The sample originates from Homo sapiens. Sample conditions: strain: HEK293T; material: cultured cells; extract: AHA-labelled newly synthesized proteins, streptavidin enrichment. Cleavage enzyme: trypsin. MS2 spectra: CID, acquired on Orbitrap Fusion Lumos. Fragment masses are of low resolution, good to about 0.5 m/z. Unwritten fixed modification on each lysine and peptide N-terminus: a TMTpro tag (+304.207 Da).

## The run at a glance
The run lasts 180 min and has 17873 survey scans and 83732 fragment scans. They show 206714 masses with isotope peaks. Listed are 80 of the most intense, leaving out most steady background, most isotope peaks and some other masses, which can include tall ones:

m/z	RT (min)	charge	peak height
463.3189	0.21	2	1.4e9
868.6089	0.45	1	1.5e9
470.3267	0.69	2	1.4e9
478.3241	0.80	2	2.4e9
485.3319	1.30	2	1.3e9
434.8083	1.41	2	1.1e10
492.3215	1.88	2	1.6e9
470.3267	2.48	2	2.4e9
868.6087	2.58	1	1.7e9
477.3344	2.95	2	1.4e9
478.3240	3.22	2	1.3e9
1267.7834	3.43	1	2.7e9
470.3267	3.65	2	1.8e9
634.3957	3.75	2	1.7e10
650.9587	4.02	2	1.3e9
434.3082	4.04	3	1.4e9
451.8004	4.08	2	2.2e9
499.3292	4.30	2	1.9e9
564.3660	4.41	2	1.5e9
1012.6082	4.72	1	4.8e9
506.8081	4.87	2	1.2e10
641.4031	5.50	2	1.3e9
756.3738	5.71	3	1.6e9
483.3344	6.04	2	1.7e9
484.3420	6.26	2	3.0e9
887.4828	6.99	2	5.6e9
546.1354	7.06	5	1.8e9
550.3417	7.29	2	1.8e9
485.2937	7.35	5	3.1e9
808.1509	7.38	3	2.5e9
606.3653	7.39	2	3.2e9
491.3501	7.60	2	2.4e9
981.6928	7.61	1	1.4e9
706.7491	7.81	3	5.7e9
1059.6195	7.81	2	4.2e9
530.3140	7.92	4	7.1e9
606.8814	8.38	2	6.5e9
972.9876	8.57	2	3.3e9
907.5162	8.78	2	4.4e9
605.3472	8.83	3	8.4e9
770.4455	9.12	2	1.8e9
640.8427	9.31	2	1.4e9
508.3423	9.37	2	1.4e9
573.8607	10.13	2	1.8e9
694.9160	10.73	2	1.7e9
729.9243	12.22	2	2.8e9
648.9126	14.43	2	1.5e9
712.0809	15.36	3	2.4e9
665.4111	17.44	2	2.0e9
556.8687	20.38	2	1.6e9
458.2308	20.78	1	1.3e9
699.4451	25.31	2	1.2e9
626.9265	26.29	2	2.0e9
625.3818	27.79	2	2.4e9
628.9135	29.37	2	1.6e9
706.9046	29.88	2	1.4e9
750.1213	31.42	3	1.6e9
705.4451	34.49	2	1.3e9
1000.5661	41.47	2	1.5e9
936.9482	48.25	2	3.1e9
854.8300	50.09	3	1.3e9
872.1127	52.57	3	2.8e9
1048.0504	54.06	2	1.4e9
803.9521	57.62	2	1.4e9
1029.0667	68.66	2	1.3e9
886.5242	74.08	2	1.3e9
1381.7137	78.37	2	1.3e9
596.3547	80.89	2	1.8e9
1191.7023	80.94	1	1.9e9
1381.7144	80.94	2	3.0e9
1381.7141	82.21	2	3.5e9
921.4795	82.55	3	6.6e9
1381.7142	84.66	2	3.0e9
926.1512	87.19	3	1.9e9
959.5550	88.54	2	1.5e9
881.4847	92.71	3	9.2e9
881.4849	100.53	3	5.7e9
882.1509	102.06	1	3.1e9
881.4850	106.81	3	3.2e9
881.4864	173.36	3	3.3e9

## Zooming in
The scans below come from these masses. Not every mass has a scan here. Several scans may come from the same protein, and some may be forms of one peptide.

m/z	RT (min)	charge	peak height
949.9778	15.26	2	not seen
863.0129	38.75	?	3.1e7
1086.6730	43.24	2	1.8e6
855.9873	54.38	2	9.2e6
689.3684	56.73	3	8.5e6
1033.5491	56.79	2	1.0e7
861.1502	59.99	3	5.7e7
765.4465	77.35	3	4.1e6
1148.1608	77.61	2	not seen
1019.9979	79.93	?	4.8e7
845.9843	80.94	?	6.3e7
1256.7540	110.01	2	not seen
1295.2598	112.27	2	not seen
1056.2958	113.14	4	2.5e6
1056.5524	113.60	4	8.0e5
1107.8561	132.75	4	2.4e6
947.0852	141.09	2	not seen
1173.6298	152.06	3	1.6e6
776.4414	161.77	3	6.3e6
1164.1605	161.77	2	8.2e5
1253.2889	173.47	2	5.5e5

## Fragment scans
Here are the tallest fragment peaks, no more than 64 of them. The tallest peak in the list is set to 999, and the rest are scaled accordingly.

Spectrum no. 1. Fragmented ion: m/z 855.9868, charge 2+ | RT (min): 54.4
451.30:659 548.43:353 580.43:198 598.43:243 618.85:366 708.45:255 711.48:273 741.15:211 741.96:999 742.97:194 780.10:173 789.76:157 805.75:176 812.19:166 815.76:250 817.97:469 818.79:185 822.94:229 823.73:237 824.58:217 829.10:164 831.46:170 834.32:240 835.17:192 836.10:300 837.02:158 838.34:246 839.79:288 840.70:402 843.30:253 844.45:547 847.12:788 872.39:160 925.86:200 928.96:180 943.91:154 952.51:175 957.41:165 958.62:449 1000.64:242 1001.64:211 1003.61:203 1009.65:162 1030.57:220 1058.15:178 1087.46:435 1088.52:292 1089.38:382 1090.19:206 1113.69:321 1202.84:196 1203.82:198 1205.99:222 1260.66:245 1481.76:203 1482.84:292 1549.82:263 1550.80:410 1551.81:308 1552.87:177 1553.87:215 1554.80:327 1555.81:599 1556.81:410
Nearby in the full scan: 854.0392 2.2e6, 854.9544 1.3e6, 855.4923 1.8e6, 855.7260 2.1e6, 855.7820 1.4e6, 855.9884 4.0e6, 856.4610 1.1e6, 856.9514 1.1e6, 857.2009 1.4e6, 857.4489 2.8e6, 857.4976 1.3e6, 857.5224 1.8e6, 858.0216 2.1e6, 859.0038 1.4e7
Identified fragments: 451.30 -> y1 +K; 598.43 -> y2 +F; 711.48 -> y3 +L; 840.70 -> y4 +E; 1003.61 -> y5 +Y; 1202.84 -> y7 +AQ; 580.43 -> b3 +GFA; 708.45 -> b4 +Q; 1000.64 -> b6 +YE; 1113.69 -> b7 +L; 1260.66 -> b8 +F; 847.12 -> precursor-H2O^2+
Rank 1: GFAQYELFK (almost certain, 99%)

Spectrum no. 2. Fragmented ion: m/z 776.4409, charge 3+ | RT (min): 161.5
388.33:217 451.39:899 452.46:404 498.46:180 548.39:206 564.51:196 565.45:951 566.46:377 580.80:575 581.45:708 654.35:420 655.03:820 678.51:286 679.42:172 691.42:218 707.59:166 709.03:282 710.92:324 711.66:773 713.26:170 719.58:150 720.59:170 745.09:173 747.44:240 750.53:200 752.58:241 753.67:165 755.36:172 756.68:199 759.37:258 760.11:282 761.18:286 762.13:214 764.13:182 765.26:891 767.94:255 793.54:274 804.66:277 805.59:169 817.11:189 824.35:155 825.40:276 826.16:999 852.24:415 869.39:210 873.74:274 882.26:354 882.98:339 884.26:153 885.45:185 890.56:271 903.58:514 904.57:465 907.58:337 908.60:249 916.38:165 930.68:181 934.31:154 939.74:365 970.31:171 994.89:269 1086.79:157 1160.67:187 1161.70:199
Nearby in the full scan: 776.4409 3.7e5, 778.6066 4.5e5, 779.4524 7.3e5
Identified fragments: 451.39 -> y1 +K; 565.45 -> y2 +N; 678.51 -> y3 +L; 793.54 -> y4 +D; 907.58 -> y5 +N; 713.26 -> y9^2+; 691.42 -> b4; 804.66 -> b5 +L; 903.58 -> b6 +V; 1160.67 -> b8 +QE; 580.80 -> b8^2+; 654.35 -> b9^2+ +F; 710.92 -> b10^2+ +L; 767.94 -> b11^2+ +N; 825.40 -> b12^2+ +D; 882.26 -> b13^2+ +L; 548.39 -> y2-NH3; 890.56 -> y5-NH3; 566.46 -> y2 13C; 805.59 -> b5 13C; 908.60 -> y5 13C
Rank 1: SAVELVQEFLNDLNK (almost certain, 99%)

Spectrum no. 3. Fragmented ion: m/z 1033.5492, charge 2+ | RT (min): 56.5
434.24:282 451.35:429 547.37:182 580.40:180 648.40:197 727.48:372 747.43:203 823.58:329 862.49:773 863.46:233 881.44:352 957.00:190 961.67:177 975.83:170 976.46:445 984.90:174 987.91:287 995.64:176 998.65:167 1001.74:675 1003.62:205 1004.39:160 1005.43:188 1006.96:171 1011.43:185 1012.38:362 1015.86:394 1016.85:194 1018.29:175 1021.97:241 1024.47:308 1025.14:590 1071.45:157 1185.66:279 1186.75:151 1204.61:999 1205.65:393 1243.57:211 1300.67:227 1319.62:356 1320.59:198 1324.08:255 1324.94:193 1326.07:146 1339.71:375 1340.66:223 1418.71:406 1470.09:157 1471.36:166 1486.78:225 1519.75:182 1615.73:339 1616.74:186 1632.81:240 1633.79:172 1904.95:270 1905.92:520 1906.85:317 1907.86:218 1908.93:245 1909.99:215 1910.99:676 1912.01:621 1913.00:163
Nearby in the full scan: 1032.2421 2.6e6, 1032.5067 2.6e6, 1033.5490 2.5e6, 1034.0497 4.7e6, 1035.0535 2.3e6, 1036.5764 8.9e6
Identified fragments: 451.35 -> y1 +K; 580.40 -> y2 +E; 727.48 -> y3 +F; 1003.62 -> y5 +FE; 1204.61 -> y7 +NS; 1319.62 -> y8 +D; 1418.71 -> y9 +V; 1519.75 -> y10 +T; 1632.81 -> y11 +L; 434.24 -> b1 +E; 547.37 -> b2 +L; 648.40 -> b3 +T; 747.43 -> b4 +V; 862.49 -> b5 +D; 976.46 -> b6 +N; 1339.71 -> b9 +SFE; 1486.78 -> b10 +F; 1615.73 -> b11 +E; 1024.47 -> precursor-H2O^2+; 863.46 -> b5 13C; 1205.65 -> y7 13C; 1320.59 -> y8 13C; 1340.66 -> b9 13C; 1616.74 -> b11 13C; 1633.79 -> y11 13C
Rank 1: ELTVDNSFEFEK (almost certain, 99%)

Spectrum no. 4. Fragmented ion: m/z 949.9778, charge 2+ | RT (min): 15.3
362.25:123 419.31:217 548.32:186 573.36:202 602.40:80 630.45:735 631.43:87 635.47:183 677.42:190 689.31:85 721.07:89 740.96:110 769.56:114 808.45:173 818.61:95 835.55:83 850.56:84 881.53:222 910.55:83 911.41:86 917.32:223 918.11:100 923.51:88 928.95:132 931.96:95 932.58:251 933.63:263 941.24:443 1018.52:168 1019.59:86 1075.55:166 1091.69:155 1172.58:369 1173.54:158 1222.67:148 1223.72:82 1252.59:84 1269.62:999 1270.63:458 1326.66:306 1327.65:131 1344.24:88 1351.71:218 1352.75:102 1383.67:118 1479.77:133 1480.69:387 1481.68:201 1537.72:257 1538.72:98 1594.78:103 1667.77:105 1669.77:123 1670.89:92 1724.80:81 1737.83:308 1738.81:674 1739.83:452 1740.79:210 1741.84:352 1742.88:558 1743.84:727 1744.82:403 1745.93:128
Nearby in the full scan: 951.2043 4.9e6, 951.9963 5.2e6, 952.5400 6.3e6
Identified fragments: 548.32 -> y5; 677.42 -> y6 +E; 808.45 -> y7 +M; 1018.52 -> y9 +PL; 1075.55 -> y10 +G; 1172.58 -> y11 +P; 1269.62 -> y12 +P; 635.47 -> y12^2+; 1326.66 -> y13 +G; 1383.67 -> y14 +G; 1480.69 -> y15 +P; 740.96 -> y15^2+; 1537.72 -> y16 +G; 769.56 -> y16^2+; 362.25 -> b1 +G; 419.31 -> b2 +G; 573.36 -> b4 +PG; 630.45 -> b5 +G; 881.53 -> b8 +PPG; 1091.69 -> b10 +PL; 1222.67 -> b11 +M; 1351.71 -> b12 +E; 1479.77 -> b13 +Q; 1667.77 -> b15 +MG; 1724.80 -> b16 +G; 1252.59 -> y12-NH3; 602.40 -> a5; 941.24 -> precursor-H2O^2+; 631.43 -> b5 13C; 1019.59 -> y9 13C; 1173.54 -> y11 13C; 1223.72 -> b11 13C; 1270.63 -> y12 13C; 1327.65 -> y13 13C; 1352.75 -> b12 13C; 1481.68 -> y15 13C; 1538.72 -> y16 13C
Rank 1: GGPGGPPGPLMEQMGGR (almost certain, 99%)

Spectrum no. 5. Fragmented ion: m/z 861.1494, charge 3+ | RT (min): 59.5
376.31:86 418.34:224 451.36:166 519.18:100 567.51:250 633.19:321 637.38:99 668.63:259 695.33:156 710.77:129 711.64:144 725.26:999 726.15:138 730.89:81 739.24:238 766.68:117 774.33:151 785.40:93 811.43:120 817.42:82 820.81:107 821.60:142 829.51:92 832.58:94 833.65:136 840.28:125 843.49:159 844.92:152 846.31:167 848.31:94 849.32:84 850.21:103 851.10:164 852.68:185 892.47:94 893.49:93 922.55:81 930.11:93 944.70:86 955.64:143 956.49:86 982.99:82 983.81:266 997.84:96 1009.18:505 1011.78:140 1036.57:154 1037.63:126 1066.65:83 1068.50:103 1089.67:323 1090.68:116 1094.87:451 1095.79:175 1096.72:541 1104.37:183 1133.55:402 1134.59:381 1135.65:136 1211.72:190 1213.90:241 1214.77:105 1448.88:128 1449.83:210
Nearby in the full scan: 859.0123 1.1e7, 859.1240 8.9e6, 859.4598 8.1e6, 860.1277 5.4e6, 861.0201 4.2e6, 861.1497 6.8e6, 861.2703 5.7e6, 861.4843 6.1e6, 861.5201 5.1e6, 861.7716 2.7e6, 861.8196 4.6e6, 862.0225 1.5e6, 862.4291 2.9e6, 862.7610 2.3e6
Identified fragments: 695.33 -> y7; 1036.57 -> y10 +PPF; 519.18 -> y10^2+; 1133.55 -> y11 +P; 567.51 -> y11^2+; 376.31 -> b1 +A; 668.63 -> b7^2+; 1448.88 -> b8 +L; 725.26 -> b8^2+; 1089.67 -> b15^2+; 1094.87 -> y18-H2O^2+; 983.81 -> b13-H2O^2+; 1037.63 -> y10 13C
Rank 1: APKPEGFLPPPFPPPGGDR (highly likely, 90%)

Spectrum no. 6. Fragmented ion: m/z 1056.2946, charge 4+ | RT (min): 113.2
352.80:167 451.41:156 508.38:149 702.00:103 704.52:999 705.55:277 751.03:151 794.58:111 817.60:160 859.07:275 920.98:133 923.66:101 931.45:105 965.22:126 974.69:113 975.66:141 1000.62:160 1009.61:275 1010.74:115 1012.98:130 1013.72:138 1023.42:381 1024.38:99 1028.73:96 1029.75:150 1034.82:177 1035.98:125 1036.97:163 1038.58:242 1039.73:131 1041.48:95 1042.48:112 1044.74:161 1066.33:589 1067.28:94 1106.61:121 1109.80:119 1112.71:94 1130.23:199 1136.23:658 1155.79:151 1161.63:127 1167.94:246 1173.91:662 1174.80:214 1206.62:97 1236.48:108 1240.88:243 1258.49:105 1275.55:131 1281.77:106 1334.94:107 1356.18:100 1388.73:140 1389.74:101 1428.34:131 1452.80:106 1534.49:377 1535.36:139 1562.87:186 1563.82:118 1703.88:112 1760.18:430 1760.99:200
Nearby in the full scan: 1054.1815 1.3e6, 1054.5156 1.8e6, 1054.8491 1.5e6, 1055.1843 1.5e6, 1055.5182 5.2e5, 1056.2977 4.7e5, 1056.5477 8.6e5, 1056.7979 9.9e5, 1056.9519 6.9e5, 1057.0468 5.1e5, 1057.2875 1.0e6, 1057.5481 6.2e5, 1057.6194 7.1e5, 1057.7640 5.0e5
Identified fragments: 451.41 -> y1 +K; 508.38 -> y2 +G; 704.52 -> y4 +PV; 352.80 -> y4^2+; 817.60 -> y5 +L; 1155.79 -> y9; 751.03 -> b10^2+; 794.58 -> b11^2+ +S; 859.07 -> b12^2+ +E; 923.66 -> b13^2+ +E; 1009.61 -> b15^2+ +TA; 1066.33 -> b16^2+ +I; 1109.80 -> b17^2+ +S; 1240.88 -> b19^2+ +DF; 1334.94 -> b21^2+ +ST; 1534.49 -> b25^2+; 1562.87 -> b26^2+ +G; 1760.18 -> b30^2+; 705.55 -> y4 13C
Rank 1: EETSHIEELQSEETAISDFSTGENVGPLALPVGK (highly likely, 90%)

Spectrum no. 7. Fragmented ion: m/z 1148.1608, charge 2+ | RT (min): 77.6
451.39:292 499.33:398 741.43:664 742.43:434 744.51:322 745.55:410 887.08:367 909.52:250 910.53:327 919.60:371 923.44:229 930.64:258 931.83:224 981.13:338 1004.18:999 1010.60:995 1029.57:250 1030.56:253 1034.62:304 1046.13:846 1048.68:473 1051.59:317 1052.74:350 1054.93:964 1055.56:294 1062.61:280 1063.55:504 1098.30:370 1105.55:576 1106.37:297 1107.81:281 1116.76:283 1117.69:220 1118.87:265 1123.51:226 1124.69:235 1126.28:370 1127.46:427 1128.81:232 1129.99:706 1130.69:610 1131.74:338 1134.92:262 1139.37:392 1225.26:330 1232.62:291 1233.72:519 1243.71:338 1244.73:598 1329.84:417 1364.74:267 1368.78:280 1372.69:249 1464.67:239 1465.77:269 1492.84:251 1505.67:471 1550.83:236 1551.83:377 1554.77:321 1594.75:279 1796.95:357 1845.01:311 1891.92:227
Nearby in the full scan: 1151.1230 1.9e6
Identified fragments: 451.39 -> y1 +K; 923.44 -> y6; 1051.59 -> y7 +Q; 1364.74 -> y10 +VVD; 1550.83 -> y12 +GE; 1891.92 -> y15 +N(deam)II; 745.55 -> b4; 1030.56 -> b7 +GEV; 1244.73 -> b9 +VD; 1372.69 -> b10 +Q; 1845.01 -> b15; 1139.37 -> precursor-H2O^2+
Rank 1: VN(deam)IIGEVVDQGSTNLK (more likely than not, 75%) or VNIIGEVVDQ(deam)GSTNLK (less likely, 10%)
The doubt is over which residue is modified.

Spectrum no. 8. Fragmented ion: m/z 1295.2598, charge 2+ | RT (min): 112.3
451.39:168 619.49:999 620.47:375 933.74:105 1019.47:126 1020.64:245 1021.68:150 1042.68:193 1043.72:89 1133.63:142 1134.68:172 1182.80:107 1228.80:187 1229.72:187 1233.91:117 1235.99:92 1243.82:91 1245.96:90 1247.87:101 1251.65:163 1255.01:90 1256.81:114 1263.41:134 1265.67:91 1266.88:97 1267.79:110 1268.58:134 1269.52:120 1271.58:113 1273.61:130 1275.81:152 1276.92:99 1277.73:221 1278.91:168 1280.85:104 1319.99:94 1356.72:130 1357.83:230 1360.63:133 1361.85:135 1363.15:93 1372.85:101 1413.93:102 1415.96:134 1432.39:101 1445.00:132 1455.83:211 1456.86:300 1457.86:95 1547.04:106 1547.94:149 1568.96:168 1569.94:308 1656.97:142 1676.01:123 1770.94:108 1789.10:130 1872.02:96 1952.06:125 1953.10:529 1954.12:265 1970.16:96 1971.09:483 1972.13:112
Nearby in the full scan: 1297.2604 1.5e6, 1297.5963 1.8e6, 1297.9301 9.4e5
Identified fragments: 451.39 -> y1 +K; 619.49 -> y3 +PA; 933.74 -> y6 +NTV; 1020.64 -> y7 +S; 1133.63 -> y8 +L; 1361.85 -> y10 +Q(deam)V; 1547.94 -> y11 +W; 1676.01 -> y12 +Q; 1789.10 -> y13 +L; 1042.68 -> b7; 1228.80 -> b8 +W; 1357.83 -> b9 +Q(deam); 1456.86 -> b10 +V; 1569.94 -> b11 +L; 1656.97 -> b12 +S; 1770.94 -> b13 +N; 1872.02 -> b14 +T; 1971.09 -> b15 +V; 1953.10 -> b15-H2O; 620.47 -> y3 13C; 1021.68 -> y7 13C; 1043.72 -> b7 13C; 1457.86 -> b10 13C; 1972.13 -> b15 13C
Rank 1: SPAQILQWQ(deam)VLSNTVPAK (about even, 45%) or SPAQILQWQVLSN(deam)TVPAK (less likely, 30%) or SPAQILQ(deam)WQVLSNTVPAK (less likely, 15%)

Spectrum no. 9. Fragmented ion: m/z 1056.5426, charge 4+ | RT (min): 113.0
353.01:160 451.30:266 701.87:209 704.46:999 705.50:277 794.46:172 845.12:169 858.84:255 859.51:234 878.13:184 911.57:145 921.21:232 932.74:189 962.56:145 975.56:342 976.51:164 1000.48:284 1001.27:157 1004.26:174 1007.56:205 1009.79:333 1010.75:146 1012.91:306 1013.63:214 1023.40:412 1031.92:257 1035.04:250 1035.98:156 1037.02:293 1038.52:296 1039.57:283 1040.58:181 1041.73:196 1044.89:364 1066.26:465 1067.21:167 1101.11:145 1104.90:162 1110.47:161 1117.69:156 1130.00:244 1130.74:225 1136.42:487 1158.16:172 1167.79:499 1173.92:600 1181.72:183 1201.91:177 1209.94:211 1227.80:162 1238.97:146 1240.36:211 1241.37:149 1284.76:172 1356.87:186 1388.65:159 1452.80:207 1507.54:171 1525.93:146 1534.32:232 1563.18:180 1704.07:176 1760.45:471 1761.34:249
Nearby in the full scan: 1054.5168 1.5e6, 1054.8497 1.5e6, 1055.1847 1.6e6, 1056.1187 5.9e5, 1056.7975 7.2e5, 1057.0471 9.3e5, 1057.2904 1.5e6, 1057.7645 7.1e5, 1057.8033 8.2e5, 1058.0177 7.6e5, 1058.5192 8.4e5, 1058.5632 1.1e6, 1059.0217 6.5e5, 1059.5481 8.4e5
Identified fragments: 451.30 -> y1 +K; 704.46 -> y4 +PVG; 353.01 -> y4^2+; 1130.74 -> b7; 859.51 -> b12^2+; 1009.79 -> b15^2+ +ETA; 1110.47 -> b17^2+ +IS; 1167.79 -> b18^2+ +D; 1284.76 -> b20^2+ +FS; 1563.18 -> b26^2+; 1704.07 -> b29^2+ +PLA; 1760.45 -> b30^2+ +L; 1101.11 -> b17-H2O^2+; 1525.93 -> b25-H2O^2+; 705.50 -> y4 13C
Rank 1: EETSHIEELQ(deam)SEETAISDFSTGENVGPLALPVGK (less likely, 30%) or EETSHIEELQSEETAISDFSTGENVGPLALPVGK selected as M+1 (less likely, 25%) or EETSHIEELQSEETAISDFSTGEN(deam)VGPLALPVGK (less likely, 15%)

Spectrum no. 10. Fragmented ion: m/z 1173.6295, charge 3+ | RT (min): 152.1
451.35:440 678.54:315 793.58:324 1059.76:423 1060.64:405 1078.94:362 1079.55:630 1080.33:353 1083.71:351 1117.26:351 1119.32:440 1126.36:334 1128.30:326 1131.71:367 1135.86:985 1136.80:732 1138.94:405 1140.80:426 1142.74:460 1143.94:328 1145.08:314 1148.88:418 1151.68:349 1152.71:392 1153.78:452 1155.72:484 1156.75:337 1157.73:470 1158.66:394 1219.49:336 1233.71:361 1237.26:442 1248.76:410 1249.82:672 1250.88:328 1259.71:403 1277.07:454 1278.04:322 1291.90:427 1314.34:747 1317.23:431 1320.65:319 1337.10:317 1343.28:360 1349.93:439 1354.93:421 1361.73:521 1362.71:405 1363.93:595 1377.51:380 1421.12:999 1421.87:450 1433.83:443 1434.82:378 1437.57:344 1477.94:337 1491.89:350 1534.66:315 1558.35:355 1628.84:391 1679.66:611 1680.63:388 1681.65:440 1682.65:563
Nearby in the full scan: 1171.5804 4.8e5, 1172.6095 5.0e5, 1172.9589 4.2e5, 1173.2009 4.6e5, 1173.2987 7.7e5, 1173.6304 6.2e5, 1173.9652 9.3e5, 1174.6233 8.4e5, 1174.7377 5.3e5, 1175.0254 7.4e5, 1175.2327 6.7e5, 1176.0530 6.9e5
Identified fragments: 451.35 -> y1 +K; 678.54 -> y3 +LN; 793.58 -> y4 +D; 1249.82 -> y8; 1491.89 -> y10 +EI; 1628.84 -> y11 +H; 1437.57 -> y22^2+; 1558.35 -> y24^2+ +LE; 1059.76 -> b7; 1433.83 -> b10 +QMD; 1135.86 -> b17^2+; 1314.34 -> b20^2+ +LN(deam)E; 1363.93 -> b21^2+ +V; 1477.94 -> b23^2+ +DL; 1250.88 -> y8 13C; 1434.82 -> b10 13C
Rank 1: VLESINVQMDENTLHEILN(deam)EVDLNK (more likely than not, 70%) or VLESIN(deam)VQMDENTLHEILNEVDLNK (less likely, 5%)
The doubt is over which residue is modified.

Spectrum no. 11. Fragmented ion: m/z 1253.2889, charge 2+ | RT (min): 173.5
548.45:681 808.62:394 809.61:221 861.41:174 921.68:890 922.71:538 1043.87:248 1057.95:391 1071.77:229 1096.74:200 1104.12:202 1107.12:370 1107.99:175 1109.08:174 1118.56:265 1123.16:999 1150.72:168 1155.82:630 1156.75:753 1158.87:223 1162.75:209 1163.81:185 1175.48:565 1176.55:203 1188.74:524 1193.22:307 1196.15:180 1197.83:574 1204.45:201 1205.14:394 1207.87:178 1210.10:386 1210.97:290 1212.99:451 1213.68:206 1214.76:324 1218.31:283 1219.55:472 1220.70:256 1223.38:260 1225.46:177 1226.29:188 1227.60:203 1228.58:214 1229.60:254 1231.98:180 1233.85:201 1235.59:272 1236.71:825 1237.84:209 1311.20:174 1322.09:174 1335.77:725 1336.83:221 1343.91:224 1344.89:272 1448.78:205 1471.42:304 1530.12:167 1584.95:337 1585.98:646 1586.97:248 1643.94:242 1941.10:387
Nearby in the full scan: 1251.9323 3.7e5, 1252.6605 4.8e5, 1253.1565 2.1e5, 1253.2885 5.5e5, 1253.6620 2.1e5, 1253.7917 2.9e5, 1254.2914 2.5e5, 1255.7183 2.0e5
Identified fragments: 1162.75 -> y7; 1584.95 -> y11; 808.62 -> b5; 921.68 -> b6 +I; 1343.91 -> b10; 1530.12 -> b11 +W; 548.45 -> y2 or b3; 809.61 -> b5 13C; 922.71 -> b6 13C; 1163.81 -> y7 13C
Rank 1: TAAFLIPLLVWITTLPK (highly likely, 90%)

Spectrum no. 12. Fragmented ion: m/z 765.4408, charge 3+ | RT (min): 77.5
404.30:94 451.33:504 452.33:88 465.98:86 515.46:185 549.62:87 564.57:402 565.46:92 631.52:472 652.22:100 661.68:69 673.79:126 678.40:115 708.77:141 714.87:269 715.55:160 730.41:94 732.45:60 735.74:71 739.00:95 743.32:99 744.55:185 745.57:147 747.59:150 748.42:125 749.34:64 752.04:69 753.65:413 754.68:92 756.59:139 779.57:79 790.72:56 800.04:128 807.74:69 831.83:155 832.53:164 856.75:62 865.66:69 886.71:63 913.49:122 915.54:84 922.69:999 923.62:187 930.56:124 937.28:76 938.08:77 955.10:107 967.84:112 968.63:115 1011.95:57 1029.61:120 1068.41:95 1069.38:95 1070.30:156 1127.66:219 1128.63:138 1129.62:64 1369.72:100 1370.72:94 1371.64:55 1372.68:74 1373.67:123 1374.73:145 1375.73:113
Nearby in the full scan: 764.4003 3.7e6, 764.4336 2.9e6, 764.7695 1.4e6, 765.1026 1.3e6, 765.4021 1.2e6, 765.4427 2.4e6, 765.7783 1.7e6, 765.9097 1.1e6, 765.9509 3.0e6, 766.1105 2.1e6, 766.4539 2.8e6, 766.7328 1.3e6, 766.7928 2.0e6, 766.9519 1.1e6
Identified fragments: 451.33 -> y1 +K; 564.57 -> y2 +L; 678.40 -> y3 +N; 779.57 -> y4 +T; 923.62 -> y6 +GS; 747.59 -> y11^2+; 832.53 -> y13^2+ +IG; 404.30 -> b1 +V; 631.52 -> b3 +NI; 744.55 -> b4 +I; 930.56 -> b6 +GE; 465.98 -> b6^2+; 1029.61 -> b7 +V; 714.87 -> b11^2+; 922.69 -> b15^2+; 937.28 -> y15-H2O^2+; 800.04 -> b13-H2O^2+; 913.49 -> b6-NH3 or b15-H2O^2+; 452.33 -> y1 13C; 565.46 -> y2 13C
Rank 1: VNIIGEVVDQGSTNLK (almost certain, 99%)

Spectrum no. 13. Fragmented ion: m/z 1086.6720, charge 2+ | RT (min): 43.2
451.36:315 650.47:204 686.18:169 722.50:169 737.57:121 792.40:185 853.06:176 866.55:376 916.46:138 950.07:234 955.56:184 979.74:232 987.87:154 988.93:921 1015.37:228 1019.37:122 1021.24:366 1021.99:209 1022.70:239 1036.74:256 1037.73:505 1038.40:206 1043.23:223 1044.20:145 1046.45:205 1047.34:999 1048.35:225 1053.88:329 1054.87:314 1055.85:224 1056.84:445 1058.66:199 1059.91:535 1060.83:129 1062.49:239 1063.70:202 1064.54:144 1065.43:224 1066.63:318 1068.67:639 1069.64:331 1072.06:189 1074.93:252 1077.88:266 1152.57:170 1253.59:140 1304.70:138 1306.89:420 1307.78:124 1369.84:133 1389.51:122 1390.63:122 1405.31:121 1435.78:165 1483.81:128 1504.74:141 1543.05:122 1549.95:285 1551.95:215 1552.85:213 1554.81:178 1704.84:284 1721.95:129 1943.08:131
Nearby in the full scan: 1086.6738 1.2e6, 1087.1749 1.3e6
Identified fragments: 451.36 -> y1 +K; 866.55 -> y5; 1435.78 -> y10; 737.57 -> b1 +K; 979.74 -> b3 +IE; 1306.89 -> b6 +VLD; 1721.95 -> b10; 1304.70 -> y9-H2O; 1077.88 -> precursor-H2O^2+; 1307.78 -> b6 13C
Rank 1: KIEVLDSLQSK (highly likely, 90%)

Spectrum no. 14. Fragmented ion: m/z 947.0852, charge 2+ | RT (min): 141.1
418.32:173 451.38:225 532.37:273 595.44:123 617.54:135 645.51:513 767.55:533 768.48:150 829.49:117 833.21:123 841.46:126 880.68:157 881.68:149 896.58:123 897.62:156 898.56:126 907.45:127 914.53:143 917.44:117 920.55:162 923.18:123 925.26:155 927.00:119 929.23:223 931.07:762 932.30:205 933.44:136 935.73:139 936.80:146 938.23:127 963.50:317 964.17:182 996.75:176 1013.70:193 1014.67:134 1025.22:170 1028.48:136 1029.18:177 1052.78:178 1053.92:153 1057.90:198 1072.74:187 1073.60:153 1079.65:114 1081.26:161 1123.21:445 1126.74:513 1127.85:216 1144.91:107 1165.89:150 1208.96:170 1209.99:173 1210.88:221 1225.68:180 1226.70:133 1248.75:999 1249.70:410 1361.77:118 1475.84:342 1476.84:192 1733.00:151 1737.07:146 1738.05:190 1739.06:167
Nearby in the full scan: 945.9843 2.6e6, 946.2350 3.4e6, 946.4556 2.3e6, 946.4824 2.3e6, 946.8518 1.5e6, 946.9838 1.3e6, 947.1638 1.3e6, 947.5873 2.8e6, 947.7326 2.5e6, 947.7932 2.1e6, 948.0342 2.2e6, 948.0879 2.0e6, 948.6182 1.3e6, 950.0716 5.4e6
Identified fragments: 767.55 -> y6; 880.68 -> y7 +L; 1052.78 -> y9 +TA; 1248.75 -> y11 +PV; 1361.77 -> y12 +L; 1475.84 -> y13 +N; 418.32 -> b1 +I; 532.37 -> b2 +N; 645.51 -> b3 +L; 841.46 -> b5 +PV; 1013.70 -> b7 +TA; 1126.74 -> b8 +L; 617.54 -> a3; 938.23 -> precursor-H2O^2+; 768.48 -> y6 13C; 1014.67 -> b7 13C; 1127.85 -> b8 13C; 1249.70 -> y11 13C; 1476.84 -> y13 13C
Rank 1: INLPVTALPPLWVR (highly likely, 90%)

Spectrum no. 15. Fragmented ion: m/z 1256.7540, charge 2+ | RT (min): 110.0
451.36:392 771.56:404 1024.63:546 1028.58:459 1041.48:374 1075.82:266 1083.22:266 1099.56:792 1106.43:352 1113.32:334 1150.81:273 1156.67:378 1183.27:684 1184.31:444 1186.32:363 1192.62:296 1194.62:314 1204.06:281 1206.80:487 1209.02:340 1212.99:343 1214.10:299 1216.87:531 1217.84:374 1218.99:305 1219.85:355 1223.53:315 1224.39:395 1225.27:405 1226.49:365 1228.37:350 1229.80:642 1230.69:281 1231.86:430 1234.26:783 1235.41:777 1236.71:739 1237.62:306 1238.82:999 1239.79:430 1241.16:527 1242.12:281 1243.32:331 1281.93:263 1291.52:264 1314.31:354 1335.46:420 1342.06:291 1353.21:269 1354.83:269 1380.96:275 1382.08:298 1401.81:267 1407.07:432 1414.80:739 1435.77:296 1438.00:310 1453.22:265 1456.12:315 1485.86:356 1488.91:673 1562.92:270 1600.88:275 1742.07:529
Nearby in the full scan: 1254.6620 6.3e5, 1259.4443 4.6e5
Identified fragments: 451.36 -> y1 +K; 1219.85 -> y9; 1488.91 -> y12 +PTA; 1742.07 -> y15 +GPV; 771.56 -> b5; 1024.63 -> b8 +GPV; 1562.92 -> b14
Rank 1: GPQALGPVPTAIGVSIAIDK (highly likely, 90%)

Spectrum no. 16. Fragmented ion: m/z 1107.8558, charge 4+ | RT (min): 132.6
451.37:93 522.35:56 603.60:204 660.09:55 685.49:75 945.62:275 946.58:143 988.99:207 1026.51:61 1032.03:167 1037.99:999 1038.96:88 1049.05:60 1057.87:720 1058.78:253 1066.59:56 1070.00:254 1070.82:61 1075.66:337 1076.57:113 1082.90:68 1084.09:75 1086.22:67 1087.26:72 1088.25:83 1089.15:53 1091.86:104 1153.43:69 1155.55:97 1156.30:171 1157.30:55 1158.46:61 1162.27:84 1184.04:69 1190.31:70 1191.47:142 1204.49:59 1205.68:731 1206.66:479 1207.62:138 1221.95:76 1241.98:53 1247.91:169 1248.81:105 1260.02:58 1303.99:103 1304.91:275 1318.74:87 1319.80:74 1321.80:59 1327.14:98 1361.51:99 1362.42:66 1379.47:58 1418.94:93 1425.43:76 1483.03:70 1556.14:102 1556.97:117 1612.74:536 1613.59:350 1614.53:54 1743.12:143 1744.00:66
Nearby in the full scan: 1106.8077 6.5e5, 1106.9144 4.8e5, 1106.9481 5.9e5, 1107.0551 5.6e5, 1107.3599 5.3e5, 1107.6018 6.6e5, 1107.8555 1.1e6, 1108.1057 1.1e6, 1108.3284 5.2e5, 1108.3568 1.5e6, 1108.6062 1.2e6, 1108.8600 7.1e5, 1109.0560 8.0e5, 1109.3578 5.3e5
Identified fragments: 451.37 -> y1 +K; 522.35 -> y2 +A; 685.49 -> y3 +Y; 945.62 -> y5 +PY; 1205.68 -> y7 +PY; 603.60 -> y7^2+; 1318.74 -> y8 +L; 660.09 -> y8^2+; 1158.46 -> y17^2+; 1260.02 -> y26^3+; 1057.87 -> b12^2+; 1155.55 -> b14^2+ +PV; 1191.47 -> b15^2+ +A; 1247.91 -> b16^2+ +L; 1303.99 -> b17^2+ +I; 1361.51 -> b18^2+ +N; 1556.14 -> b21^2+ +NQF; 1612.74 -> b22^2+ +L; 946.58 -> y5 13C; 1206.66 -> y7 13C; 1319.80 -> y8 13C
Rank 1: YPSYGLNYYQQKPVALINNQFLPYPYYAK (almost certain, 99%)

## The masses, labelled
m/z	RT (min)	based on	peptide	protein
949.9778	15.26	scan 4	GGPGGPPGPLMEQMGGR	EWSR1
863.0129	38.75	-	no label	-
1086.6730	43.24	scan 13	KIEVLDSLQSK	MFN2
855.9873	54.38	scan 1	GFAQYELFK	ZWILCH
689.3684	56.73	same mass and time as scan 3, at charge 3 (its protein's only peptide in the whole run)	ELTVDNSFEFEK	RSL24D1 (rests on one peptide)
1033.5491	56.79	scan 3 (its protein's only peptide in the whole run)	ELTVDNSFEFEK	RSL24D1 (rests on one peptide)
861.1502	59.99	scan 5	APKPEGFLPPPFPPPGGDR	EWSR1
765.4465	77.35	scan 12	VNIIGEVVDQGSTNLK	ADD3
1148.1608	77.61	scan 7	VN(deam)IIGEVVDQGSTNLK (site uncertain)	ADD3
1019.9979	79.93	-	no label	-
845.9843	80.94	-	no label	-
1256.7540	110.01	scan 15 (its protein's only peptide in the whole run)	GPQALGPVPTAIGVSIAIDK	EIF2AK4 (rests on one peptide)
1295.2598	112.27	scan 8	SPAQILQWQ(deam)VLSNTVPAK (uncertain)	CSN3 of Bos taurus, a contaminant
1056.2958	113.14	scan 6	EETSHIEELQSEETAISDFSTGENVGPLALPVGK	ZWILCH
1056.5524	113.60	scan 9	EETSHIEELQ(deam)SEETAISDFSTGENVGPLALPVGK (only a guess)	ZWILCH, if the peptide is right
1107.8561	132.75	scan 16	YPSYGLNYYQQKPVALINNQFLPYPYYAK	CSN3 of Bos taurus, a contaminant
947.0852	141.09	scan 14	INLPVTALPPLWVR	ZWILCH
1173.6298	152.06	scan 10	VLESINVQMDENTLHEILN(deam)EVDLNK (uncertain)	GPD2, if the peptide is right
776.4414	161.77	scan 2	SAVELVQEFLNDLNK	ZWILCH
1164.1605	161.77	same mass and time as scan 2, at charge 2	SAVELVQEFLNDLNK	ZWILCH
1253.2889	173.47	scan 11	TAAFLIPLLVWITTLPK	DDX23

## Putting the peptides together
- Scans 1, 2, 6 and 14: 4 peptides of Protein zwilch homolog (ZWILCH, Q9H900). These scans cover residues 72-105, 126-139, 202-210 and 294-308 of its 591 residues. Scan 9 may belong here too.
- Scans 4 and 5: 2 peptides of RNA-binding protein EWS (EWSR1, Q01844). These scans cover residues 545-563 and 616-632 of its 656 residues.
- Scans 8 and 16: 2 peptides of Kappa-casein (CSN3, P02668, Bos taurus), a common contaminant. These scans cover residues 56-84 and 90-107 of its 190 residues.